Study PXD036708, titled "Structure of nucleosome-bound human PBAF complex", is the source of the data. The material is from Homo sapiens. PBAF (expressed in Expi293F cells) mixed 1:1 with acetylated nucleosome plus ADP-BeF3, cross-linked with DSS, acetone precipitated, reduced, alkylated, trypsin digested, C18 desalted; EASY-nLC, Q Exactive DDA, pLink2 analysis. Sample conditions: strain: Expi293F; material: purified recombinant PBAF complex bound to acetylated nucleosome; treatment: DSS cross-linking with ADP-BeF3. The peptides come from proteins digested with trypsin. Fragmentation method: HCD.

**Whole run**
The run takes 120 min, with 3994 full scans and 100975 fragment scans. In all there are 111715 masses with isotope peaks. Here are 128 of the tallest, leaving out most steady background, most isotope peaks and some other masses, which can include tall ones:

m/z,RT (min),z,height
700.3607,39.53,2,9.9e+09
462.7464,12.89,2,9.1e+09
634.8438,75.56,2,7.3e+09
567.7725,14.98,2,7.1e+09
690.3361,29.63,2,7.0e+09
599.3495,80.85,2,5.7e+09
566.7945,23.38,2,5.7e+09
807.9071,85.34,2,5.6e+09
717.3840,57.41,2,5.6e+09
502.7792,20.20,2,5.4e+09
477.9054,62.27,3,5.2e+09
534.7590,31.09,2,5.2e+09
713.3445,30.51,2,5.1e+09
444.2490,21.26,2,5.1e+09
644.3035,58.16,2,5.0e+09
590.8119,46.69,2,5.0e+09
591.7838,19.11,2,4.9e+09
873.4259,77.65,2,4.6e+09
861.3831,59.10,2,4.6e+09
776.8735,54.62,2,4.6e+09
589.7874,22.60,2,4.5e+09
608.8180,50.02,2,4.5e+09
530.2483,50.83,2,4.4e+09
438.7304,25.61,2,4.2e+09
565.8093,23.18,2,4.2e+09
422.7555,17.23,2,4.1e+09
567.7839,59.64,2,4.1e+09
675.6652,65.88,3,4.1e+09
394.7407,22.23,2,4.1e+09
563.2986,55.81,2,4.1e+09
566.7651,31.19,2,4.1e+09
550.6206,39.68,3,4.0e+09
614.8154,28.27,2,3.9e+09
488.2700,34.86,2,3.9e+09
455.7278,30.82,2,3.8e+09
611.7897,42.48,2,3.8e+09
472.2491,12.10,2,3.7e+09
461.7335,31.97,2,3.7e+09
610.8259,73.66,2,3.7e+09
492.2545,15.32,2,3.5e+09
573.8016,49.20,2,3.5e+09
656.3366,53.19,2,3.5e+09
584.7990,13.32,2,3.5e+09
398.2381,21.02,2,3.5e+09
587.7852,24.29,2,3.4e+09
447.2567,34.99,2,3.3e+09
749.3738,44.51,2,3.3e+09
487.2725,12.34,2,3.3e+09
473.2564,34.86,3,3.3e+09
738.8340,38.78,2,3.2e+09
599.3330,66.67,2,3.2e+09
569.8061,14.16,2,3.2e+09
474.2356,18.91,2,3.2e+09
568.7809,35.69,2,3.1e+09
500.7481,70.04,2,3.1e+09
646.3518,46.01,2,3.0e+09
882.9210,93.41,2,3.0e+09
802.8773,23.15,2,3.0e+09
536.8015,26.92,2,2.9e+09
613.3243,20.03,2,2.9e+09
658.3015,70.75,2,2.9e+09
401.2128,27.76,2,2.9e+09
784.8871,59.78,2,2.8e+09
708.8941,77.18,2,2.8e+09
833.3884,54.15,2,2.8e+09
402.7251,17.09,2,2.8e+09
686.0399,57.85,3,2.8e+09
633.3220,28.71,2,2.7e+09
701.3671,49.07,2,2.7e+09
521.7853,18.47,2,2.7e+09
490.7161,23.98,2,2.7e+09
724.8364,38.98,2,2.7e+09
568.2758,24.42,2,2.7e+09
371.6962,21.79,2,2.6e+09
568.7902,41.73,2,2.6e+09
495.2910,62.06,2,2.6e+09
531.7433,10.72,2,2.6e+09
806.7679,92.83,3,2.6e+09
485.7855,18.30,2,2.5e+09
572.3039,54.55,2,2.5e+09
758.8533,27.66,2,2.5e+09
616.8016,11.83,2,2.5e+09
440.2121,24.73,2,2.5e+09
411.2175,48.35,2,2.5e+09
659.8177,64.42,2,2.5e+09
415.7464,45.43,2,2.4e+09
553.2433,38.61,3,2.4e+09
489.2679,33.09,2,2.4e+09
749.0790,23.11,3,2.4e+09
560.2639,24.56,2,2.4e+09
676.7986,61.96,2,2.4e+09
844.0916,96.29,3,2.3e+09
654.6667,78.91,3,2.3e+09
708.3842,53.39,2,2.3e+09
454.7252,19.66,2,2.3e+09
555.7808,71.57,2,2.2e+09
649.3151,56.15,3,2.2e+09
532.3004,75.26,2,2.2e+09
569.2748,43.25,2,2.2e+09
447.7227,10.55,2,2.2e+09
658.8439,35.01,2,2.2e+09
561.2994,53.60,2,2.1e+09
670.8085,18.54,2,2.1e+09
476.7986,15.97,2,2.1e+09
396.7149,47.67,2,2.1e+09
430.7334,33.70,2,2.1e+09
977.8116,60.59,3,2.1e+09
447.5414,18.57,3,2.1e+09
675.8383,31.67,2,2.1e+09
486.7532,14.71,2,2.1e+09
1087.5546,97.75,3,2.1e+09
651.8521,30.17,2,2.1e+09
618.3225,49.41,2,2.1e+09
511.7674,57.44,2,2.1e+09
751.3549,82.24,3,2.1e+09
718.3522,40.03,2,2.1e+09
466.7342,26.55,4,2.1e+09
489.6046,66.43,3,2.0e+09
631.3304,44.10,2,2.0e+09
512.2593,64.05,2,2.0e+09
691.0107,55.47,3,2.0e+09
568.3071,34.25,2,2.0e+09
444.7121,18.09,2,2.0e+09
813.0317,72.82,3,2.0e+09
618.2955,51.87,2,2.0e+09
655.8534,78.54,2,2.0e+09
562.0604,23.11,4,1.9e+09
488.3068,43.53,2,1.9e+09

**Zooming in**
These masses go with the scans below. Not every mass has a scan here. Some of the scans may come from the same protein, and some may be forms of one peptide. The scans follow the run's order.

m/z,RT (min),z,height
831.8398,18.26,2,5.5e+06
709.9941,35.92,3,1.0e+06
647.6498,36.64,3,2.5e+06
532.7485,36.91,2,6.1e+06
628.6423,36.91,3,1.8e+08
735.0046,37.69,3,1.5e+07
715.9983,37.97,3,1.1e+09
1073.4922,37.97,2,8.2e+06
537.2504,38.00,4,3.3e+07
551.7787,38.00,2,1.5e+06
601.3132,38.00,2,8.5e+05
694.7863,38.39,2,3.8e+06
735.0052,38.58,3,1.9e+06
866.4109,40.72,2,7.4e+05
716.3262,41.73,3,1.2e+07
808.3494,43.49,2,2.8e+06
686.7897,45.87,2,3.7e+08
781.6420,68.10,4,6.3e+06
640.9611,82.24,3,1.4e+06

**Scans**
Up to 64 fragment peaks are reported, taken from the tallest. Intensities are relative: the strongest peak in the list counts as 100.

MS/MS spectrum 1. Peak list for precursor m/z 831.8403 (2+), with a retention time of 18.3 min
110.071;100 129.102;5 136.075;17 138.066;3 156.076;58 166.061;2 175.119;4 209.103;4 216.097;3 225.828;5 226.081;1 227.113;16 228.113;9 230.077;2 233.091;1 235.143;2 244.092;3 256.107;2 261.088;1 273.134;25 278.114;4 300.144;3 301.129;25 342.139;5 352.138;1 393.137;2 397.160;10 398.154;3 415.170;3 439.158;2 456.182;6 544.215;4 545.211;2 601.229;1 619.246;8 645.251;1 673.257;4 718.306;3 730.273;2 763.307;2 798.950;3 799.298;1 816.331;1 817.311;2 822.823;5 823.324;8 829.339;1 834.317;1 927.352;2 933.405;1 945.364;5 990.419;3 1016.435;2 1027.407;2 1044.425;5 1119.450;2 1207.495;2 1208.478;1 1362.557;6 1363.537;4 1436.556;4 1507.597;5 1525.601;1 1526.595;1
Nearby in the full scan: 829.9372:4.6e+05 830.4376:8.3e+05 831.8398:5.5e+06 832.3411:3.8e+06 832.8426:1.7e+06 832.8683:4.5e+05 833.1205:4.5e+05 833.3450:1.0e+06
Candidates: {"HYNEEGSQVYNDAH": "firm"}
From: Protein polybromo-1 (PBRM1, Q86U86)
Identified fragments:
110.071;100[immonium H] 129.102;5[unknown] 136.075;17[immonium Y] 138.066;3[y1-H2O] 156.076;58[y1] 166.061;2[unknown] 175.119;4[unknown] 209.103;4[y2-H2O] 216.097;3[internal SQ] 225.828;5[unknown] 226.081;1[internal NE-H2O] 227.113;16[y2] 228.113;9[unknown] 230.077;2[internal ND] 233.091;1[unknown] 235.143;2[unknown] 244.092;3[internal NE] 256.107;2[unknown] 261.088;1[unknown] 273.134;25[a2] 278.114;4[internal YN] 300.144;3[unknown] 301.129;25[b2] 342.139;5[y3] 352.138;1[unknown] 393.137;2[internal YND] 397.160;10[b3-H2O] 398.154;3[unknown] 415.170;3[b3] 439.158;2[y4-NH3] 456.182;6[y4] 544.215;4[b4] 545.211;2[unknown] 601.229;1[y5-H2O] 619.246;8[y5] 645.251;1[unknown] 673.257;4[b5] 718.306;3[y6] 730.273;2[b6] 763.307;2[y13 2+] 798.950;3[unknown] 799.298;1[b7-H2O] 816.331;1[unknown] 817.311;2[b7] 822.823;5[p-H2O 2+] 823.324;8[p-NH3 2+] 829.339;1[y7-NH3] 834.317;1[unknown] 927.352;2[b8-H2O] 933.405;1[y8] 945.364;5[b8] 990.419;3[y9] 1016.435;2[a9] 1027.407;2[b9-NH3] 1044.425;5[b9] 1119.450;2[y10] 1207.495;2[b10] 1208.478;1[unknown] 1362.557;6[y12] 1363.537;4[unknown] 1436.556;4[b12] 1507.597;5[b13] 1525.601;1[y13] 1526.595;1[y13 isotope]

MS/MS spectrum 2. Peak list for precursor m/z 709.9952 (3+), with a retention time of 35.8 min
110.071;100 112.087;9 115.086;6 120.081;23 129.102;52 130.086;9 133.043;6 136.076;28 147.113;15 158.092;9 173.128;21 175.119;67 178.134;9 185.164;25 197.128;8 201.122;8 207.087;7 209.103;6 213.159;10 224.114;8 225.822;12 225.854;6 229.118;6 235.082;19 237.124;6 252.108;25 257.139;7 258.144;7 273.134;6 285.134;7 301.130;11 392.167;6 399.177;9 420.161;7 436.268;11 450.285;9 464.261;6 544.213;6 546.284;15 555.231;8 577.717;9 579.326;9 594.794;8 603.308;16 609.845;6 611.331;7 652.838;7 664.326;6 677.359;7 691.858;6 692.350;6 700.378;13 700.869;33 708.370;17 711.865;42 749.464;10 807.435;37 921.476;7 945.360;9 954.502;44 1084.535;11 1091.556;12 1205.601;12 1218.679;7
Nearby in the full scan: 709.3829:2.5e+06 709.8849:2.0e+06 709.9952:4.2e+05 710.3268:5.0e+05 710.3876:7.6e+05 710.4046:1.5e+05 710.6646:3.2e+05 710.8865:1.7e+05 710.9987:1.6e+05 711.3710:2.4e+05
Candidates: {"HYNEEGSQVYND[-18.0106]AHILEK": "speculative", "HYNEEGSQVYNDAHILE[-18.0106]K": "speculative"}
The site of the modification is ambiguous.
From: Protein polybromo-1 (PBRM1, Q86U86), if the peptide is right
Identified fragments for the first candidate:
110.071;100[immonium H] 112.087;9[unknown] 115.086;6[unknown] 120.081;23[unknown] 129.102;52[y1-H2O] 130.086;9[y1-NH3] 133.043;6[unknown] 136.076;28[immonium Y] 147.113;15[y1] 158.092;9[unknown] 173.128;21[unknown] 175.119;67[unknown] 178.134;9[unknown] 185.164;25[unknown] 197.128;8[unknown] 201.122;8[unknown] 207.087;7[unknown] 209.103;6[unknown] 213.159;10[unknown] 224.114;8[unknown] 225.822;12[unknown] 225.854;6[unknown] 229.118;6[unknown] 235.082;19[unknown] 237.124;6[unknown] 252.108;25[unknown] 257.139;7[unknown] 258.144;7[y2-H2O] 273.134;6[a2] 285.134;7[unknown] 301.130;11[b2] 392.167;6[unknown] 399.177;9[unknown] 420.161;7[internal ND[-18.0106]AH] 436.268;11[unknown] 450.285;9[unknown] 464.261;6[unknown] 544.213;6[b4] 546.284;15[unknown] 555.231;8[unknown] 577.717;9[unknown] 579.326;9[unknown] 594.794;8[unknown] 603.308;16[unknown] 609.845;6[unknown] 611.331;7[unknown] 652.838;7[unknown] 664.326;6[unknown] 677.359;7[unknown] 691.858;6[unknown] 692.350;6[unknown] 700.378;13[unknown] 700.869;33[unknown] 708.370;17[unknown] 711.865;42[unknown] 749.464;10[unknown] 807.435;37[y7] 921.476;7[y8] 945.360;9[b8] 954.502;44[unknown] 1084.535;11[y9] 1091.556;12[unknown] 1205.601;12[unknown] 1218.679;7[unknown]

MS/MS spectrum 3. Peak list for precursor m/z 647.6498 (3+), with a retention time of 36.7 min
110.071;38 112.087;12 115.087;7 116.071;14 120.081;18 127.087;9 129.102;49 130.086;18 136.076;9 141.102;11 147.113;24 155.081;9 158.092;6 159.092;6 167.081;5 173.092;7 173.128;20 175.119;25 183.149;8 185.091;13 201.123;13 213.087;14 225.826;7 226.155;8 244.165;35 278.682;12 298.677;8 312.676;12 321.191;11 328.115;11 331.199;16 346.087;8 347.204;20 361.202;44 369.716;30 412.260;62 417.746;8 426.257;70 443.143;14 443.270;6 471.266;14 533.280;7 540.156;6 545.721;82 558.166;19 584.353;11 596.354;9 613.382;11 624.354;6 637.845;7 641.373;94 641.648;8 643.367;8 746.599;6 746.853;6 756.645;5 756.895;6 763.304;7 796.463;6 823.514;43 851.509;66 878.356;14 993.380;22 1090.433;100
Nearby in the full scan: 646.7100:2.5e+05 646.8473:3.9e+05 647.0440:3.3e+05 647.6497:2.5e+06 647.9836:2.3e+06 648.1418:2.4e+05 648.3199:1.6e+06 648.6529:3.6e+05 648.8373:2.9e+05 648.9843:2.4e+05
Candidates: {"[+57.0215]-RKELGPLPDDDDMASPK": "tentative", "RK[+57.0215]ELGPLPDDDDMASPK": "speculative"}
The site of the modification is ambiguous.
From: Protein polybromo-1 (PBRM1, Q86U86), if the peptide is right
Identified fragments for the first candidate:
110.071;38[unknown] 112.087;12[immonium R-NH3] 115.087;7[unknown] 116.071;14[unknown] 120.081;18[unknown] 127.087;9[internal GP-CO] 129.102;49[y1-H2O] 130.086;18[y1-NH3] 136.076;9[unknown] 141.102;11[unknown] 147.113;24[y1] 155.081;9[internal GP] 158.092;6[unknown] 159.092;6[unknown] 167.081;5[internal SP-H2O] 173.092;7[unknown] 173.128;20[unknown] 175.119;25[unknown] 183.149;8[unknown] 185.091;13[internal SP] 201.123;13[unknown] 213.087;14[internal PD] 225.826;7[unknown] 226.155;8[y2-H2O] 244.165;35[y2] 278.682;12[unknown] 298.677;8[unknown] 312.676;12[b5-NH3 2+] 321.191;11[b5 2+] 328.115;11[internal PDD] 331.199;16[y3] 346.087;8[internal DDD] 347.204;20[unknown] 361.202;44[b6-NH3 2+] 369.716;30[b6 2+] 412.260;62[unknown] 417.746;8[b7-NH3 2+] 426.257;70[b7 2+] 443.143;14[internal PDDD] 443.270;6[a3] 471.266;14[b3] 533.280;7[y5] 540.156;6[unknown] 545.721;82[y10 2+] 558.166;19[internal PDDDD] 584.353;11[b4] 596.354;9[unknown] 613.382;11[unknown] 624.354;6[unknown] 637.845;7[unknown] 641.373;94[b5] 641.648;8[p-H2O 3+] 643.367;8[unknown] 746.599;6[unknown] 746.853;6[unknown] 756.645;5[unknown] 756.895;6[unknown] 763.304;7[unknown] 796.463;6[unknown] 823.514;43[a7] 851.509;66[b7] 878.356;14[y8] 993.380;22[y9] 1090.433;100[y10]

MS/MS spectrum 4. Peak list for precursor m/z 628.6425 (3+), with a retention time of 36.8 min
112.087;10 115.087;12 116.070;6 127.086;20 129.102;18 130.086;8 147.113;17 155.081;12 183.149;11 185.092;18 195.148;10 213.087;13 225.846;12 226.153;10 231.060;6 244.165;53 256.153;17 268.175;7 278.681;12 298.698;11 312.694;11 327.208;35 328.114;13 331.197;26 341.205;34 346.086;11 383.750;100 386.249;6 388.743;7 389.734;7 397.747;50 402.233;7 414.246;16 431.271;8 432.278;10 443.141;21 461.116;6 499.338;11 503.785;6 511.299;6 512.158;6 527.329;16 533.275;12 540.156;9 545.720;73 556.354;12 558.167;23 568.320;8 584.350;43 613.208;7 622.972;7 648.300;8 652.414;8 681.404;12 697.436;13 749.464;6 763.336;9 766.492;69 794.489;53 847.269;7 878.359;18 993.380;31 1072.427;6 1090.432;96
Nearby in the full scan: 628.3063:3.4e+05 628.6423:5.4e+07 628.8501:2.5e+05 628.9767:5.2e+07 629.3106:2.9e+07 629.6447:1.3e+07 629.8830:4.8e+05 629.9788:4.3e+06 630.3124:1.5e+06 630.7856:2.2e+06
Candidates: {"RKELGPLPDDDDMASPK": "firm"}
From: Protein polybromo-1 (PBRM1, Q86U86)
Identified fragments:
112.087;10[immonium R-NH3] 115.087;12[unknown] 116.070;6[unknown] 127.086;20[internal GP-CO] 129.102;18[y1-H2O] 130.086;8[y1-NH3] 147.113;17[y1] 155.081;12[internal GP] 183.149;11[unknown] 185.092;18[internal SP] 195.148;10[unknown] 213.087;13[internal PD] 225.846;12[unknown] 226.153;10[y2-H2O] 231.060;6[internal DD] 244.165;53[y2] 256.153;17[unknown] 268.175;7[b2-NH3] 278.681;12[unknown] 298.698;11[unknown] 312.694;11[unknown] 327.208;35[unknown] 328.114;13[internal PDD] 331.197;26[y3] 341.205;34[b6 2+] 346.086;11[internal DDD] 383.750;100[unknown] 386.249;6[a3] 388.743;7[b7-H2O 2+] 389.734;7[unknown] 397.747;50[b7 2+] 402.233;7[y4] 414.246;16[b3] 431.271;8[unknown] 432.278;10[unknown] 443.141;21[internal PDDD] 461.116;6[internal DDDD] 499.338;11[a4] 503.785;6[b9 2+] 511.299;6[unknown] 512.158;6[unknown] 527.329;16[b4] 533.275;12[y5] 540.156;9[unknown] 545.720;73[y10 2+] 556.354;12[a5] 558.167;23[internal PDDDD] 568.320;8[unknown] 584.350;43[b5] 613.208;7[unknown] 622.972;7[p-NH3 3+] 648.300;8[y6] 652.414;8[unknown] 681.404;12[b6] 697.436;13[unknown] 749.464;6[unknown] 763.336;9[y7] 766.492;69[a7] 794.489;53[b7] 847.269;7[unknown] 878.359;18[y8] 993.380;31[y9] 1072.427;6[y10-H2O] 1090.432;96[y10]

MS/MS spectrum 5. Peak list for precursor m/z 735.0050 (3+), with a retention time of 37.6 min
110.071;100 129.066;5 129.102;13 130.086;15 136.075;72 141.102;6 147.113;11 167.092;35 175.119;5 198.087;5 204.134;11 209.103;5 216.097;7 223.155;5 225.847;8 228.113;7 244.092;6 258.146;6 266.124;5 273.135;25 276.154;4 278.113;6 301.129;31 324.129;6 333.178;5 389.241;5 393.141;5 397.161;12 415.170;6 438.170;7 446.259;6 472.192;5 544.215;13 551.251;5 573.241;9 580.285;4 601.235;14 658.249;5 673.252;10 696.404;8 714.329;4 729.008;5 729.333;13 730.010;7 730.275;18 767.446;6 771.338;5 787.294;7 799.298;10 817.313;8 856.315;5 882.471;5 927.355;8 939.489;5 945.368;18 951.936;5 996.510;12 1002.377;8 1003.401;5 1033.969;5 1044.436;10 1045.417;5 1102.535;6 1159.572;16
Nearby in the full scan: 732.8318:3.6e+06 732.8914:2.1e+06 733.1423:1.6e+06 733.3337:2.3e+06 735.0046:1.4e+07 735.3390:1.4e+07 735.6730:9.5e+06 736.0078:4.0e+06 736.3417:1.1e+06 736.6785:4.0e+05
Relative to scan 1, this peptide measures about 540.33 Da heavier. The peaks in common include scan 1's b2, b3, b4, b5, b6, b7, b8 and b9. Moved by the same mass: that scan's y1 to 696.404 (y5 here), y2 to 767.446 (y6 here), y3 to 882.471 (y7 here), y4 to 996.510 (y8 here), y5 to 1159.572 (y9 here).
Candidates: {"HYNEEGSQVYNDAH[+57.0215]ILEK": "fair"}
From: Protein polybromo-1 (PBRM1, Q86U86), if the peptide is right
Identified fragments:
110.071;100[immonium H] 129.066;5[unknown] 129.102;13[y1-H2O] 130.086;15[y1-NH3] 136.075;72[immonium Y] 141.102;6[unknown] 147.113;11[y1] 167.092;35[unknown] 175.119;5[unknown] 198.087;5[internal SQ-H2O] 204.134;11[unknown] 209.103;5[unknown] 216.097;7[internal SQ] 223.155;5[unknown] 225.847;8[unknown] 228.113;7[unknown] 244.092;6[internal NE] 258.146;6[y2-H2O] 266.124;5[internal AH[+57.0215]] 273.135;25[a2] 276.154;4[y2] 278.113;6[internal YN] 301.129;31[b2] 324.129;6[unknown] 333.178;5[unknown] 389.241;5[y3] 393.141;5[internal YND] 397.161;12[b3-H2O] 415.170;6[b3] 438.170;7[unknown] 446.259;6[unknown] 472.192;5[unknown] 544.215;13[b4] 551.251;5[unknown] 573.241;9[unknown] 580.285;4[y9 2+] 601.235;14[unknown] 658.249;5[unknown] 673.252;10[b5] 696.404;8[y5] 714.329;4[unknown] 729.008;5[p-H2O 3+] 729.333;13[p-NH3 3+] 730.010;7[unknown] 730.275;18[b6] 767.446;6[y6] 771.338;5[unknown] 787.294;7[unknown] 799.298;10[b7-H2O] 817.313;8[b7] 856.315;5[unknown] 882.471;5[y7] 927.355;8[b8-H2O] 939.489;5[unknown] 945.368;18[b8] 951.936;5[y16 2+] 996.510;12[y8] 1002.377;8[unknown] 1003.401;5[unknown] 1033.969;5[unknown] 1044.436;10[b9] 1045.417;5[unknown] 1102.535;6[unknown] 1159.572;16[y9]

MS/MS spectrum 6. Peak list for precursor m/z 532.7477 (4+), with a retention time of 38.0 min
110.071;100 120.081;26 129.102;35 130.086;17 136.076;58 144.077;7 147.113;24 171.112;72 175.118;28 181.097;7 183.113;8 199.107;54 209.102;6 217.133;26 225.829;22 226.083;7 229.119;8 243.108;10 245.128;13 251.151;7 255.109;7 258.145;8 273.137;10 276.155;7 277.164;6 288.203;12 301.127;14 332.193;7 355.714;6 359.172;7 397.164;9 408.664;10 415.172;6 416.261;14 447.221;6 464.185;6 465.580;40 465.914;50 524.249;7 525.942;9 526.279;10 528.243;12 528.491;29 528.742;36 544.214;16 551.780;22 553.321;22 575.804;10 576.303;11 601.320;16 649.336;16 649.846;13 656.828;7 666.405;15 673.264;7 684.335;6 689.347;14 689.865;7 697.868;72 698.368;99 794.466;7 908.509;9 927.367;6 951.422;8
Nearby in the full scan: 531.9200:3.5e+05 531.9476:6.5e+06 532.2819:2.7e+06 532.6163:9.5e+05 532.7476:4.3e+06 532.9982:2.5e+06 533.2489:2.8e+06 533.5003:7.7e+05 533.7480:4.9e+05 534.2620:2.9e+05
Compared with scan 1, this peptide measures about 465.30 Da heavier. Recurring here: that scan's b2, b3, b4 and b5.
Candidates: {"HYNEEGS[-18.0106]QVYNDAHILEK": "fair", "HYNEE[-18.0106]GSQVYNDAHILEK": "speculative"}
The site of the modification is ambiguous.
From: Protein polybromo-1 (PBRM1, Q86U86)
Identified fragments for the first candidate:
110.071;100[immonium H] 120.081;26[unknown] 129.102;35[y1-H2O] 130.086;17[y1-NH3] 136.076;58[immonium Y] 144.077;7[unknown] 147.113;24[y1] 171.112;72[unknown] 175.118;28[unknown] 181.097;7[unknown] 183.113;8[unknown] 199.107;54[unknown] 209.102;6[unknown] 217.133;26[unknown] 225.829;22[unknown] 226.083;7[unknown] 229.119;8[unknown] 243.108;10[unknown] 245.128;13[unknown] 251.151;7[unknown] 255.109;7[internal GS[-18.0106]Q] 258.145;8[y2-H2O] 273.137;10[a2] 276.155;7[y2] 277.164;6[unknown] 288.203;12[unknown] 301.127;14[b2] 332.193;7[unknown] 355.714;6[y6 2+] 359.172;7[unknown] 397.164;9[b3-H2O] 408.664;10[unknown] 415.172;6[b3] 416.261;14[unknown] 447.221;6[unknown] 464.185;6[b8 2+] 465.580;40[unknown] 465.914;50[unknown] 524.249;7[unknown] 525.942;9[unknown] 526.279;10[unknown] 528.243;12[p-H2O 4+] 528.491;29[p-NH3 4+] 528.742;36[p-NH3 4+ isotope] 544.214;16[b4] 551.780;22[y9 2+] 553.321;22[unknown] 575.804;10[unknown] 576.303;11[unknown] 601.320;16[y10 2+] 649.336;16[unknown] 649.846;13[unknown] 656.828;7[y11-NH3 2+] 666.405;15[unknown] 673.264;7[b5] 684.335;6[unknown] 689.347;14[unknown] 689.865;7[unknown] 697.868;72[unknown] 698.368;99[unknown] 794.466;7[unknown] 908.509;9[unknown] 927.367;6[b8] 951.422;8[unknown]

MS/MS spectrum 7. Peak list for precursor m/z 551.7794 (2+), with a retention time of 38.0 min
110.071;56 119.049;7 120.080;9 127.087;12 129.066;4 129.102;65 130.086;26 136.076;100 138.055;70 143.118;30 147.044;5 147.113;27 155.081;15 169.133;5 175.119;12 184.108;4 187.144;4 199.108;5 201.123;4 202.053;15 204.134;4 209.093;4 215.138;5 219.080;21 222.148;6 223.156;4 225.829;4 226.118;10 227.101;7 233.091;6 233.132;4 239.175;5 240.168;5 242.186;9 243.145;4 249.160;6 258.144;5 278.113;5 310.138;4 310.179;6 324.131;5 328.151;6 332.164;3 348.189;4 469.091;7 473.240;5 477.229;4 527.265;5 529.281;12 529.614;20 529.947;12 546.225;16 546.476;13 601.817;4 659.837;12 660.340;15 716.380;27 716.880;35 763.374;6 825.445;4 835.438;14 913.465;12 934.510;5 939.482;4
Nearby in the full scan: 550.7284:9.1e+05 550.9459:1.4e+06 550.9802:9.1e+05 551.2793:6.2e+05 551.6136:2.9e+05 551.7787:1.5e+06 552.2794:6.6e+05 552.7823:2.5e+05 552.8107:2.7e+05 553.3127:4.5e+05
Candidates: {"YNDAHILEK": "speculative"}
From: Protein polybromo-1 (PBRM1, Q86U86), if the peptide is right
Identified fragments:
110.071;56[immonium H] 119.049;7[unknown] 120.080;9[unknown] 127.087;12[unknown] 129.066;4[unknown] 129.102;65[y1-H2O] 130.086;26[y1-NH3] 136.076;100[immonium Y] 138.055;70[unknown] 143.118;30[unknown] 147.044;5[unknown] 147.113;27[y1] 155.081;15[unknown] 169.133;5[unknown] 175.119;12[unknown] 184.108;4[unknown] 187.144;4[unknown] 199.108;5[unknown] 201.123;4[unknown] 202.053;15[unknown] 204.134;4[unknown] 209.093;4[unknown] 215.138;5[unknown] 219.080;21[unknown] 222.148;6[unknown] 223.156;4[unknown] 225.829;4[unknown] 226.118;10[unknown] 227.101;7[unknown] 233.091;6[unknown] 233.132;4[unknown] 239.175;5[unknown] 240.168;5[unknown] 242.186;9[unknown] 243.145;4[unknown] 249.160;6[unknown] 258.144;5[y2-H2O] 278.113;5[b2] 310.138;4[unknown] 310.179;6[unknown] 324.131;5[internal DAH] 328.151;6[unknown] 332.164;3[unknown] 348.189;4[unknown] 469.091;7[unknown] 473.240;5[unknown] 477.229;4[unknown] 527.265;5[unknown] 529.281;12[unknown] 529.614;20[unknown] 529.947;12[unknown] 546.225;16[unknown] 546.476;13[unknown] 601.817;4[unknown] 659.837;12[unknown] 660.340;15[unknown] 716.380;27[unknown] 716.880;35[unknown] 763.374;6[unknown] 825.445;4[y7] 835.438;14[unknown] 913.465;12[unknown] 934.510;5[unknown] 939.482;4[y8]

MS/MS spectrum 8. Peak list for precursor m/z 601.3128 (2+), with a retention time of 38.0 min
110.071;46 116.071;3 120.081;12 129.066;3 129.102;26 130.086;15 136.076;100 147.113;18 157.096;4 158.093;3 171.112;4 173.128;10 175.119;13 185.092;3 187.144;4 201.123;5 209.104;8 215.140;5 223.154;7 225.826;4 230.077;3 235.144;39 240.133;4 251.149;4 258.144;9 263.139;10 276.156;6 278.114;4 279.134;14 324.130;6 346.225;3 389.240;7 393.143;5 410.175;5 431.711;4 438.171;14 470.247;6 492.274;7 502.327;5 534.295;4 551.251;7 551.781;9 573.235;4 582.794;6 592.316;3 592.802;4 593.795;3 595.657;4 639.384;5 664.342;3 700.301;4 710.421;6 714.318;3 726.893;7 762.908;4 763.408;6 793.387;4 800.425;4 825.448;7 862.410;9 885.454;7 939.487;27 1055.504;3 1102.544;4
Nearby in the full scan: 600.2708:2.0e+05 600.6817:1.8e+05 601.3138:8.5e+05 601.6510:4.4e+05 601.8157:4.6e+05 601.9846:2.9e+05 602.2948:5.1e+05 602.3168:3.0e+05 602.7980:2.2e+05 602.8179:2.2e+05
Candidates: {"VYNDAHILEK": "firm"}
From: Protein polybromo-1 (PBRM1, Q86U86)
Identified fragments:
110.071;46[immonium H] 116.071;3[unknown] 120.081;12[unknown] 129.066;3[unknown] 129.102;26[y1-H2O] 130.086;15[y1-NH3] 136.076;100[immonium Y] 147.113;18[y1] 157.096;4[unknown] 158.093;3[unknown] 171.112;4[unknown] 173.128;10[unknown] 175.119;13[unknown] 185.092;3[unknown] 187.144;4[unknown] 201.123;5[unknown] 209.104;8[internal AH] 215.140;5[unknown] 223.154;7[internal HI-CO] 225.826;4[unknown] 230.077;3[internal ND] 235.144;39[a2] 240.133;4[unknown] 251.149;4[internal HI] 258.144;9[y2-H2O] 263.139;10[b2] 276.156;6[y2] 278.114;4[internal YN] 279.134;14[unknown] 324.130;6[internal DAH] 346.225;3[unknown] 389.240;7[y3] 393.143;5[internal YND] 410.175;5[unknown] 431.711;4[unknown] 438.171;14[internal NDAH] 470.247;6[y8 2+] 492.274;7[unknown] 502.327;5[y4] 534.295;4[unknown] 551.251;7[unknown] 551.781;9[y9 2+] 573.235;4[unknown] 582.794;6[unknown] 592.316;3[p-H2O 2+] 592.802;4[p-NH3 2+] 593.795;3[unknown] 595.657;4[unknown] 639.384;5[y5] 664.342;3[unknown] 700.301;4[b6] 710.421;6[y6] 714.318;3[unknown] 726.893;7[unknown] 762.908;4[unknown] 763.408;6[unknown] 793.387;4[unknown] 800.425;4[unknown] 825.448;7[y7] 862.410;9[unknown] 885.454;7[unknown] 939.487;27[y8] 1055.504;3[b9] 1102.544;4[y9]

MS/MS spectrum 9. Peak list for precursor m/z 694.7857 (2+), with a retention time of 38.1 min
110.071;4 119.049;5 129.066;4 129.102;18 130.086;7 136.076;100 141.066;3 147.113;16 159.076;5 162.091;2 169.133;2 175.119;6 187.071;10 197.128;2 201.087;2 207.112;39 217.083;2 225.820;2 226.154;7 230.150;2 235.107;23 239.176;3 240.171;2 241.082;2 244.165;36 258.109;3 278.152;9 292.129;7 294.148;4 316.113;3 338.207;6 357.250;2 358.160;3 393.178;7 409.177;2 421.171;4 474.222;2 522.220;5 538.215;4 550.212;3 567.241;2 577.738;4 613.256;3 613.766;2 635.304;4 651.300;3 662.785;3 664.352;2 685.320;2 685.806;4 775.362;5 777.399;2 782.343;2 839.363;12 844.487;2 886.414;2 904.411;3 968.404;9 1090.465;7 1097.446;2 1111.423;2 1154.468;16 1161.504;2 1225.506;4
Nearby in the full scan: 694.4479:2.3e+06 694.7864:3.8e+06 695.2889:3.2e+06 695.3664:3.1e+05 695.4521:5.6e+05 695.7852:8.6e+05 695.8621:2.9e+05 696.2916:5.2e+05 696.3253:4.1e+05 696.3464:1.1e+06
Candidates: {"YAGEEGM[+15.9949]IEDMK": "good"}
From: Protein polybromo-1 (PBRM1, Q86U86)
Identified fragments:
110.071;4[unknown] 119.049;5[unknown] 129.066;4[internal AG] 129.102;18[y1-H2O] 130.086;7[y1-NH3] 136.076;100[immonium Y] 141.066;3[unknown] 147.113;16[y1] 159.076;5[internal GE-CO] 162.091;2[unknown] 169.133;2[unknown] 175.119;6[unknown] 187.071;10[internal GE] 197.128;2[unknown] 201.087;2[unknown] 207.112;39[a2] 217.083;2[unknown] 225.820;2[unknown] 226.154;7[unknown] 230.150;2[unknown] 235.107;23[b2] 239.176;3[unknown] 240.171;2[unknown] 241.082;2[unknown] 244.165;36[unknown] 258.109;3[internal AGE] 278.152;9[y2] 292.129;7[b3] 294.148;4[unknown] 316.113;3[internal GEE] 338.207;6[unknown] 357.250;2[unknown] 358.160;3[internal IED] 393.178;7[y3] 409.177;2[unknown] 421.171;4[b4] 474.222;2[unknown] 522.220;5[y4] 538.215;4[unknown] 550.212;3[b5] 567.241;2[unknown] 577.738;4[y10 2+] 613.256;3[y11 2+] 613.766;2[unknown] 635.304;4[y5] 651.300;3[unknown] 662.785;3[p-CH4SO 2+] 664.352;2[unknown] 685.320;2[unknown] 685.806;4[unknown] 775.362;5[y7-CH4SO] 777.399;2[unknown] 782.343;2[y6] 839.363;12[y7] 844.487;2[unknown] 886.414;2[unknown] 904.411;3[y8-CH4SO] 968.404;9[y8] 1090.465;7[y10-CH4SO] 1097.446;2[y9] 1111.423;2[b10] 1154.468;16[y10] 1161.504;2[y11-CH4SO] 1225.506;4[y11]

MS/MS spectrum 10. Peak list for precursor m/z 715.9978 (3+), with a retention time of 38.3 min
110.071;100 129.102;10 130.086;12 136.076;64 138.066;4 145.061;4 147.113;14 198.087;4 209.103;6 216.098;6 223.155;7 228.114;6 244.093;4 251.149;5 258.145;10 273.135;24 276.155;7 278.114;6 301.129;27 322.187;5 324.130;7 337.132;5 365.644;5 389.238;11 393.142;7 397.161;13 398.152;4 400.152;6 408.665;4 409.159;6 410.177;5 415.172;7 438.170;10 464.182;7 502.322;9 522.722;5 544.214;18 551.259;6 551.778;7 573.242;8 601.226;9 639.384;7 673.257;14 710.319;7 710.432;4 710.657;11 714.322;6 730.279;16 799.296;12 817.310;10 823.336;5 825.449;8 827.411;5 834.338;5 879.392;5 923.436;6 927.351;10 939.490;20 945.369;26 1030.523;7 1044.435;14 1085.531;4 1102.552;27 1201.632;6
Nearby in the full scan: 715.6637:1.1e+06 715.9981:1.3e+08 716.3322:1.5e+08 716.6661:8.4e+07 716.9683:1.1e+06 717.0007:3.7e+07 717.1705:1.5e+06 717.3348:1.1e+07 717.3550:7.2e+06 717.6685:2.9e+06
Against scan 1, this peptide measures about 483.31 Da heavier. Shared peaks include scan 1's b2, b3, b4, b5, b6, b7, b8 and b9. Moved by the same mass: that scan's y1 to 639.384 (y5 here), y3 to 825.449 (y7 here), y4 to 939.490 (y8 here), y5 to 1102.552 (y9 here), y6 to 1201.632 (y10 here).
Candidates: {"HYNEEGSQVYNDAHILEK": "firm"}
From: Protein polybromo-1 (PBRM1, Q86U86)
Identified fragments:
110.071;100[immonium H] 129.102;10[y1-H2O] 130.086;12[y1-NH3] 136.076;64[immonium Y] 138.066;4[unknown] 145.061;4[internal GS] 147.113;14[y1] 198.087;4[internal SQ-H2O] 209.103;6[internal AH] 216.098;6[internal SQ] 223.155;7[internal HI-CO] 228.114;6[unknown] 244.093;4[internal NE] 251.149;5[internal HI] 258.145;10[y2-H2O] 273.135;24[a2] 276.155;7[y2] 278.114;6[internal YN] 301.129;27[b2] 322.187;5[internal AHI] 324.130;7[internal DAH] 337.132;5[b5 2+] 365.644;5[b6 2+] 389.238;11[y3] 393.142;7[internal YND] 397.161;13[b3-H2O] 398.152;4[unknown] 400.152;6[b7-H2O 2+] 408.665;4[unknown] 409.159;6[b7 2+] 410.177;5[unknown] 415.172;7[b3] 438.170;10[internal NDAH] 464.182;7[b8-H2O 2+] 502.322;9[y4] 522.722;5[b9 2+] 544.214;18[b4] 551.259;6[unknown] 551.778;7[y9 2+] 573.242;8[unknown] 601.226;9[unknown] 639.384;7[y5] 673.257;14[b5] 710.319;7[p-NH3 3+] 710.432;4[unknown] 710.657;11[p-NH3 3+ isotope] 714.322;6[unknown] 730.279;16[b6] 799.296;12[b7-H2O] 817.310;10[b7] 823.336;5[unknown] 825.449;8[y7] 827.411;5[unknown] 834.338;5[unknown] 879.392;5[unknown] 923.436;6[y16 2+] 927.351;10[b8-H2O] 939.490;20[y8] 945.369;26[b8] 1030.523;7[unknown] 1044.435;14[b9] 1085.531;4[y9-NH3] 1102.552;27[y9] 1201.632;6[y10]

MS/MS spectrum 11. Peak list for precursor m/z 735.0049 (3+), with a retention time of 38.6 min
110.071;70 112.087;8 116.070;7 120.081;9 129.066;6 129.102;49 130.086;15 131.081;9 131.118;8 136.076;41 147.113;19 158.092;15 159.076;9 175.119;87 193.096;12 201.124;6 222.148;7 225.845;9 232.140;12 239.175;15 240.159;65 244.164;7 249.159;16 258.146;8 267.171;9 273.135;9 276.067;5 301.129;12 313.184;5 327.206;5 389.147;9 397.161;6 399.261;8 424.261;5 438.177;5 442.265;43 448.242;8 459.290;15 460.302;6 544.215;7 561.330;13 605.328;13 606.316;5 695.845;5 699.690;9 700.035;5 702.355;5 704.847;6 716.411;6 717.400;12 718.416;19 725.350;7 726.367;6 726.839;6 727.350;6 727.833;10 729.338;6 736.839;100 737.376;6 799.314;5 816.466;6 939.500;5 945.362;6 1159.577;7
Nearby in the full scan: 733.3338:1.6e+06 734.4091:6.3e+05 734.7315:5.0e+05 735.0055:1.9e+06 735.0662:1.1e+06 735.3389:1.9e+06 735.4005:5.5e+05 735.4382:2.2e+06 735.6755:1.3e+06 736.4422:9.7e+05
Candidates: {"HYNEEGSQVYNDAH[+57.0215]ILEK": "speculative", "HYNEEGSQVYND[+57.0215]AHILEK": "speculative"}
The site of the modification is ambiguous.
From: Protein polybromo-1 (PBRM1, Q86U86), if the peptide is right
Identified fragments for the first candidate:
110.071;70[immonium H] 112.087;8[unknown] 116.070;7[unknown] 120.081;9[unknown] 129.066;6[unknown] 129.102;49[y1-H2O] 130.086;15[y1-NH3] 131.081;9[unknown] 131.118;8[unknown] 136.076;41[immonium Y] 147.113;19[y1] 158.092;15[unknown] 159.076;9[unknown] 175.119;87[unknown] 193.096;12[unknown] 201.124;6[unknown] 222.148;7[unknown] 225.845;9[unknown] 232.140;12[unknown] 239.175;15[unknown] 240.159;65[unknown] 244.164;7[unknown] 249.159;16[unknown] 258.146;8[y2-H2O] 267.171;9[unknown] 273.135;9[a2] 276.067;5[unknown] 301.129;12[b2] 313.184;5[unknown] 327.206;5[unknown] 389.147;9[unknown] 397.161;6[b3-H2O] 399.261;8[unknown] 424.261;5[unknown] 438.177;5[unknown] 442.265;43[unknown] 448.242;8[unknown] 459.290;15[unknown] 460.302;6[unknown] 544.215;7[b4] 561.330;13[unknown] 605.328;13[unknown] 606.316;5[unknown] 695.845;5[unknown] 699.690;9[unknown] 700.035;5[unknown] 702.355;5[unknown] 704.847;6[unknown] 716.411;6[unknown] 717.400;12[unknown] 718.416;19[unknown] 725.350;7[unknown] 726.367;6[unknown] 726.839;6[unknown] 727.350;6[unknown] 727.833;10[unknown] 729.338;6[p-NH3 3+] 736.839;100[unknown] 737.376;6[y12 2+] 799.314;5[unknown] 816.466;6[unknown] 939.500;5[unknown] 945.362;6[b8] 1159.577;7[y9]

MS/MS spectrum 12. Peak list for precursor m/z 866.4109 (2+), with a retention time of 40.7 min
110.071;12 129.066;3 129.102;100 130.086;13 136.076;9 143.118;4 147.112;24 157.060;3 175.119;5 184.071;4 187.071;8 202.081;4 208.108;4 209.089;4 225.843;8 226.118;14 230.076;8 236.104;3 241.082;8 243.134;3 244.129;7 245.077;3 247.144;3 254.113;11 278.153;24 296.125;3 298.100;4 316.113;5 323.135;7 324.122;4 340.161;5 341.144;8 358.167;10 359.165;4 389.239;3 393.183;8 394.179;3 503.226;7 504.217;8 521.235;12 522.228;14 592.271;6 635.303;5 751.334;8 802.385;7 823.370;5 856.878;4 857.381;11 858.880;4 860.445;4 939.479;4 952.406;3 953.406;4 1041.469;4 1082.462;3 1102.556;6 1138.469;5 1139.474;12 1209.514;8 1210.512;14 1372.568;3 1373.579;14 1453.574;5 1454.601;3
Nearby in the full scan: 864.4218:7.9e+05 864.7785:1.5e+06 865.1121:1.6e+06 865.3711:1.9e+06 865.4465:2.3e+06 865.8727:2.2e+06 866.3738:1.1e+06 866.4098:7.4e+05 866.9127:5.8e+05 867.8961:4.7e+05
Relative to scan 10, the neutral mass is about 414.16 Da lighter. The peaks in common include that scan's y1, y3, y8 and y9. Moved by the same mass: that scan's b6 to 316.113 (b3 here).
Candidates: {"EEGSQVYNDAHILEK": "fair"}
From: Protein polybromo-1 (PBRM1, Q86U86), if the peptide is right
Identified fragments:
110.071;12[immonium H] 129.066;3[unknown] 129.102;100[y1-H2O] 130.086;13[y1-NH3] 136.076;9[immonium Y] 143.118;4[unknown] 147.112;24[y1] 157.060;3[unknown] 175.119;5[unknown] 184.071;4[unknown] 187.071;8[unknown] 202.081;4[unknown] 208.108;4[unknown] 209.089;4[unknown] 225.843;8[unknown] 226.118;14[unknown] 230.076;8[unknown] 236.104;3[unknown] 241.082;8[b2-H2O] 243.134;3[unknown] 244.129;7[unknown] 245.077;3[unknown] 247.144;3[unknown] 254.113;11[unknown] 278.153;24[unknown] 296.125;3[unknown] 298.100;4[b3-H2O] 316.113;5[b3] 323.135;7[unknown] 324.122;4[unknown] 340.161;5[unknown] 341.144;8[unknown] 358.167;10[unknown] 359.165;4[unknown] 389.239;3[y3] 393.183;8[unknown] 394.179;3[unknown] 503.226;7[unknown] 504.217;8[unknown] 521.235;12[unknown] 522.228;14[unknown] 592.271;6[unknown] 635.303;5[unknown] 751.334;8[unknown] 802.385;7[unknown] 823.370;5[unknown] 856.878;4[unknown] 857.381;11[unknown] 858.880;4[unknown] 860.445;4[unknown] 939.479;4[y8] 952.406;3[unknown] 953.406;4[unknown] 1041.469;4[unknown] 1082.462;3[unknown] 1102.556;6[y9] 1138.469;5[unknown] 1139.474;12[unknown] 1209.514;8[unknown] 1210.512;14[unknown] 1372.568;3[unknown] 1373.579;14[unknown] 1453.574;5[unknown] 1454.601;3[unknown]

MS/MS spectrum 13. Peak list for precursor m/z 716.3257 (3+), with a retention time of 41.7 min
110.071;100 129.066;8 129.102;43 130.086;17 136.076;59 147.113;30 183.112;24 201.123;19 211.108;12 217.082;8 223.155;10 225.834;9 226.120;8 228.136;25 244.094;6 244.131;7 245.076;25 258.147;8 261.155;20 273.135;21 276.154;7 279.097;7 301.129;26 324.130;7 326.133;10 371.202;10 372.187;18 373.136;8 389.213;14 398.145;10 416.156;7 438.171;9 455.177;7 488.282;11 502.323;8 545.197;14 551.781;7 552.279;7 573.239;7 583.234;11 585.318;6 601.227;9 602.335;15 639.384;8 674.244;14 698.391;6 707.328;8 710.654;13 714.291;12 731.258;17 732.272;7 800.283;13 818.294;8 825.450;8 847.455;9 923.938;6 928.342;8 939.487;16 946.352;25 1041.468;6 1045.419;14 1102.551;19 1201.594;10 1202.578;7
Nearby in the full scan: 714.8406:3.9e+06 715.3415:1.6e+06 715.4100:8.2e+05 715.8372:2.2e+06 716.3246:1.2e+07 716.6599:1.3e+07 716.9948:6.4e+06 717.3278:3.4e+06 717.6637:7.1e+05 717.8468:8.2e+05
Compared with scan 10, the neutral mass is about 0.98 Da heavier. Shared peaks include scan 10's y1, y2, y4, y5, y7, y8, y9 and y9 2+. Shifted by that mass: that scan's b3 to 416.156, b4 to 545.197, b5 to 674.244, b6 to 731.258, b7 to 818.294.
Candidates: {"HYN[+0.9840]EEGSQVYNDAHILEK": "firm"}
From: Protein polybromo-1 (PBRM1, Q86U86)
Identified fragments:
110.071;100[immonium H] 129.066;8[unknown] 129.102;43[y1-H2O] 130.086;17[y1-NH3] 136.076;59[immonium Y] 147.113;30[y1] 183.112;24[unknown] 201.123;19[unknown] 211.108;12[unknown] 217.082;8[internal N[+0.9840]E-CO] 223.155;10[unknown] 225.834;9[unknown] 226.120;8[unknown] 228.136;25[internal QV] 244.094;6[unknown] 244.131;7[unknown] 245.076;25[internal N[+0.9840]E] 258.147;8[y2-H2O] 261.155;20[unknown] 273.135;21[a2] 276.154;7[y2] 279.097;7[internal YN[+0.9840]] 301.129;26[b2] 324.130;7[internal DAH] 326.133;10[unknown] 371.202;10[unknown] 372.187;18[internal GSQV] 373.136;8[unknown] 389.213;14[unknown] 398.145;10[b3-H2O] 416.156;7[b3] 438.171;9[internal NDAH] 455.177;7[unknown] 488.282;11[unknown] 502.323;8[y4] 545.197;14[b4] 551.781;7[y9 2+] 552.279;7[y9 2+ isotope] 573.239;7[unknown] 583.234;11[unknown] 585.318;6[unknown] 601.227;9[unknown] 602.335;15[unknown] 639.384;8[y5] 674.244;14[b5] 698.391;6[unknown] 707.328;8[unknown] 710.654;13[p-NH3 3+] 714.291;12[unknown] 731.258;17[b6] 732.272;7[unknown] 800.283;13[b7-H2O] 818.294;8[b7] 825.450;8[y7] 847.455;9[unknown] 923.938;6[unknown] 928.342;8[b8-H2O] 939.487;16[y8] 946.352;25[b8] 1041.468;6[unknown] 1045.419;14[b9] 1102.551;19[y9] 1201.594;10[unknown] 1202.578;7[unknown]

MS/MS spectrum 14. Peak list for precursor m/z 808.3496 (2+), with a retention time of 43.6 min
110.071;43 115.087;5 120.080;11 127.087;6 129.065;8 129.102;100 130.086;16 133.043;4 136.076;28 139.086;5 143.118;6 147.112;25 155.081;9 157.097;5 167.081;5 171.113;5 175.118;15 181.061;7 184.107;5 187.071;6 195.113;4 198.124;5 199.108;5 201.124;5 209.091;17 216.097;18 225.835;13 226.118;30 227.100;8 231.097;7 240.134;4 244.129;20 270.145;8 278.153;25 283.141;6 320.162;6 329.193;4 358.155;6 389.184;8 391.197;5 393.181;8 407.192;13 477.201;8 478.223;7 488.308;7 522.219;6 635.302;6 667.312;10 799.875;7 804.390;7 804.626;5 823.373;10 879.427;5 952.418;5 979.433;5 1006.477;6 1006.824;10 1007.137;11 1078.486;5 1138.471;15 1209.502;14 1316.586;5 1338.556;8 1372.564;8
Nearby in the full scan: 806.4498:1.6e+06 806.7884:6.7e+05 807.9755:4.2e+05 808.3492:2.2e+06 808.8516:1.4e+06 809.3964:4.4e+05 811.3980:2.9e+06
Against scan 9, this peptide measures about 227.13 Da heavier. Recurring here: scan 9's y1, y2, y3, y4 and y5. Moved by the same mass: scan 9's b10 to 1338.556 (b12 here).
Candidates: {"DKYAGEEGMIEDMK": "firm"}
From: Protein polybromo-1 (PBRM1, Q86U86)
Identified fragments:
110.071;43[unknown] 115.087;5[unknown] 120.080;11[unknown] 127.087;6[unknown] 129.065;8[unknown] 129.102;100[y1-H2O] 130.086;16[y1-NH3] 133.043;4[unknown] 136.076;28[immonium Y] 139.086;5[unknown] 143.118;6[unknown] 147.112;25[y1] 155.081;9[unknown] 157.097;5[unknown] 167.081;5[unknown] 171.113;5[unknown] 175.118;15[unknown] 181.061;7[unknown] 184.107;5[unknown] 187.071;6[unknown] 195.113;4[unknown] 198.124;5[unknown] 199.108;5[unknown] 201.124;5[unknown] 209.091;17[unknown] 216.097;18[unknown] 225.835;13[unknown] 226.118;30[b2-H2O] 227.100;8[b2-NH3] 231.097;7[unknown] 240.134;4[unknown] 244.129;20[b2] 270.145;8[unknown] 278.153;25[y2] 283.141;6[unknown] 320.162;6[unknown] 329.193;4[unknown] 358.155;6[unknown] 389.184;8[b3-H2O] 391.197;5[unknown] 393.181;8[y3] 407.192;13[b3] 477.201;8[unknown] 478.223;7[b4] 488.308;7[unknown] 522.219;6[y4] 635.302;6[y5] 667.312;10[unknown] 799.875;7[unknown] 804.390;7[unknown] 804.626;5[unknown] 823.373;10[y7] 879.427;5[unknown] 952.418;5[y8] 979.433;5[unknown] 1006.477;6[unknown] 1006.824;10[unknown] 1007.137;11[unknown] 1078.486;5[unknown] 1138.471;15[y10] 1209.502;14[y11] 1316.586;5[unknown] 1338.556;8[b12] 1372.564;8[y12]

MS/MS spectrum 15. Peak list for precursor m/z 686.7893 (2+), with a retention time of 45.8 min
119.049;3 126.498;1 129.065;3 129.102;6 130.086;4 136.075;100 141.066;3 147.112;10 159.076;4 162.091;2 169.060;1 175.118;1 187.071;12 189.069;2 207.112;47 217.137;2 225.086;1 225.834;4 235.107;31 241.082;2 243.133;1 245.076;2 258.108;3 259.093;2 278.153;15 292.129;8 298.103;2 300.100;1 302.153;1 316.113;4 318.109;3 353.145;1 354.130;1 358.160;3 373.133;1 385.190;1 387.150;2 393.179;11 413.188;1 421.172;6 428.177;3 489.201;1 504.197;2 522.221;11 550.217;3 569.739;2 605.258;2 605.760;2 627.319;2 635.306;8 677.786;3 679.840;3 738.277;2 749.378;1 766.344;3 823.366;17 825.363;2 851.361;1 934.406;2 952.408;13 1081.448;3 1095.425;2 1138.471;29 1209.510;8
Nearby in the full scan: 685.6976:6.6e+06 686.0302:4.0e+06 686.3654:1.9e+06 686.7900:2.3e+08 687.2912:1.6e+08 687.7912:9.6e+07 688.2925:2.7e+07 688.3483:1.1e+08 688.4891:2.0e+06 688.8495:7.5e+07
Compared with scan 9, the neutral mass is about 15.99 Da lighter. The peaks in common include that scan's b3, b4, b5, y1, y2, y3, y4 and y5. Moved by the same mass: scan 9's b10 to 1095.425, y6 to 766.344, y7 to 823.366, y8 to 952.408, y9 to 1081.448.
Candidates: {"YAGEEGMIEDMK": "firm"}
From: Protein polybromo-1 (PBRM1, Q86U86)
Identified fragments:
119.049;3[unknown] 126.498;1[unknown] 129.065;3[internal AG] 129.102;6[y1-H2O] 130.086;4[y1-NH3] 136.075;100[immonium Y] 141.066;3[unknown] 147.112;10[y1] 159.076;4[internal GE-CO] 162.091;2[unknown] 169.060;1[internal GE-H2O] 175.118;1[unknown] 187.071;12[internal GE] 189.069;2[internal GM] 207.112;47[a2] 217.137;2[unknown] 225.086;1[unknown] 225.834;4[unknown] 235.107;31[b2] 241.082;2[internal EE-H2O] 243.133;1[internal IE] 245.076;2[internal ED] 258.108;3[internal AGE] 259.093;2[internal EE] 278.153;15[y2] 292.129;8[b3] 298.103;2[internal GEE-H2O] 300.100;1[internal EGM-H2O] 302.153;1[internal GMI] 316.113;4[internal GEE] 318.109;3[internal EGM] 353.145;1[unknown] 354.130;1[unknown] 358.160;3[internal IED] 373.133;1[internal GEEG] 385.190;1[unknown] 387.150;2[internal AGEE] 393.179;11[y3] 413.188;1[unknown] 421.172;6[b4] 428.177;3[unknown] 489.201;1[internal MIED] 504.197;2[unknown] 522.221;11[y4] 550.217;3[b5] 569.739;2[y10 2+] 605.258;2[y11 2+] 605.760;2[y11 2+ isotope] 627.319;2[unknown] 635.306;8[y5] 677.786;3[p-H2O 2+] 679.840;3[unknown] 738.277;2[b7] 749.378;1[unknown] 766.344;3[y6] 823.366;17[y7] 825.363;2[unknown] 851.361;1[b8] 934.406;2[y8-H2O] 952.408;13[y8] 1081.448;3[y9] 1095.425;2[b10] 1138.471;29[y10] 1209.510;8[y11]

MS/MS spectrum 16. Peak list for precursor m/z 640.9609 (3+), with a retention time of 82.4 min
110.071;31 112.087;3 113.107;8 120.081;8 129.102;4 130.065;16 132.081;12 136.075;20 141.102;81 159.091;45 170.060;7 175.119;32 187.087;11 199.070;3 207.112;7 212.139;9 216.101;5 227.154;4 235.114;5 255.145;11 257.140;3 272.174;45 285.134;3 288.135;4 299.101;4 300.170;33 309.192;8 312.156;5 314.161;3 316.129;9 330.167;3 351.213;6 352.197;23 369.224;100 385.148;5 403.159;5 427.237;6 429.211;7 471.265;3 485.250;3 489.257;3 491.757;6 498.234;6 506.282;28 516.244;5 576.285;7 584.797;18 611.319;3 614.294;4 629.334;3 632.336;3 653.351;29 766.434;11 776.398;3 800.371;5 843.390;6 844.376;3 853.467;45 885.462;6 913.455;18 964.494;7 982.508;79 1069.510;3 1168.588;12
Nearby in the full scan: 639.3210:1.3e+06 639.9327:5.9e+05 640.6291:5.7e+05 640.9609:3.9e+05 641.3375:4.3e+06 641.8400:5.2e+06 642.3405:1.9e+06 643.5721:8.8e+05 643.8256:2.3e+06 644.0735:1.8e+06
Candidates: {"YAGEEGMIEDMKLMFR picked at isotope +1": "speculative"}
From: Protein polybromo-1 (PBRM1, Q86U86), if the peptide is right
Identified fragments:
110.071;31[unknown] 112.087;3[immonium R-NH3] 113.107;8[unknown] 120.081;8[immonium F] 129.102;4[unknown] 130.065;16[unknown] 132.081;12[unknown] 136.075;20[immonium Y] 141.102;81[unknown] 159.091;45[unknown] 170.060;7[unknown] 175.119;32[y1] 187.087;11[unknown] 199.070;3[unknown] 207.112;7[a2] 212.139;9[unknown] 216.101;5[unknown] 227.154;4[unknown] 235.114;5[unknown] 255.145;11[unknown] 257.140;3[unknown] 272.174;45[unknown] 285.134;3[unknown] 288.135;4[unknown] 299.101;4[unknown] 300.170;33[unknown] 309.192;8[unknown] 312.156;5[unknown] 314.161;3[unknown] 316.129;9[unknown] 330.167;3[unknown] 351.213;6[unknown] 352.197;23[unknown] 369.224;100[unknown] 385.148;5[unknown] 403.159;5[b4-H2O] 427.237;6[unknown] 429.211;7[unknown] 471.265;3[unknown] 485.250;3[unknown] 489.257;3[unknown] 491.757;6[unknown] 498.234;6[unknown] 506.282;28[unknown] 516.244;5[unknown] 576.285;7[unknown] 584.797;18[unknown] 611.319;3[unknown] 614.294;4[unknown] 629.334;3[unknown] 632.336;3[unknown] 653.351;29[unknown] 766.434;11[unknown] 776.398;3[unknown] 800.371;5[unknown] 843.390;6[y14 2+] 844.376;3[unknown] 853.467;45[unknown] 885.462;6[unknown] 913.455;18[unknown] 964.494;7[unknown] 982.508;79[unknown] 1069.510;3[y8] 1168.588;12[unknown]

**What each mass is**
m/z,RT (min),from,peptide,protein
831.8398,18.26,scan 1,HYNEEGSQVYNDAH,PBRM1
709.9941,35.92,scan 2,HYNEEGSQVYND[-18.0106]AHILEK (only a guess),"PBRM1, if the peptide is right"
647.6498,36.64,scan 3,[+57.0215]-RKELGPLPDDDDMASPK (only a guess),"PBRM1, if the peptide is right"
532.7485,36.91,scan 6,HYNEEGS[-18.0106]QVYNDAHILEK (site uncertain),PBRM1
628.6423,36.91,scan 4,RKELGPLPDDDDMASPK,PBRM1
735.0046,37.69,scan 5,HYNEEGSQVYNDAH[+57.0215]ILEK (uncertain),"PBRM1, if the peptide is right"
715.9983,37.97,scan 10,HYNEEGSQVYNDAHILEK,PBRM1
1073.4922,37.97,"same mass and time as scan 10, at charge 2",HYNEEGSQVYNDAHILEK,PBRM1
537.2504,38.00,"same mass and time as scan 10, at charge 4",HYNEEGSQVYNDAHILEK,PBRM1
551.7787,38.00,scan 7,YNDAHILEK (only a guess),"PBRM1, if the peptide is right"
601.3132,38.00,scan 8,VYNDAHILEK,PBRM1
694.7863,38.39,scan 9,YAGEEGM[+15.9949]IEDMK,PBRM1
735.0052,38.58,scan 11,HYNEEGSQVYNDAH[+57.0215]ILEK (only a guess),"PBRM1, if the peptide is right"
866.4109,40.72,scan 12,EEGSQVYNDAHILEK (uncertain),"PBRM1, if the peptide is right"
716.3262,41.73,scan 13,HYN[+0.9840]EEGSQVYNDAHILEK,PBRM1
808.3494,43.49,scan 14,DKYAGEEGMIEDMK,PBRM1
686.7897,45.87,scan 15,YAGEEGMIEDMK,PBRM1
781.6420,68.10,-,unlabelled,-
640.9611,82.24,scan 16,YAGEEGMIEDMKLMFR picked at isotope +1 (only a guess),"PBRM1, if the peptide is right"

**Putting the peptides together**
- Scans 1, 4, 6, 8, 9, 10, 13, 14 and 15: 6 peptides of Protein polybromo-1 (PBRM1, Q86U86). These scans cover residues 578-591, 599-616 and 622-638 of its 1689 residues. Scans 2, 3, 5, 7, 11, 12 and 16 may belong here too.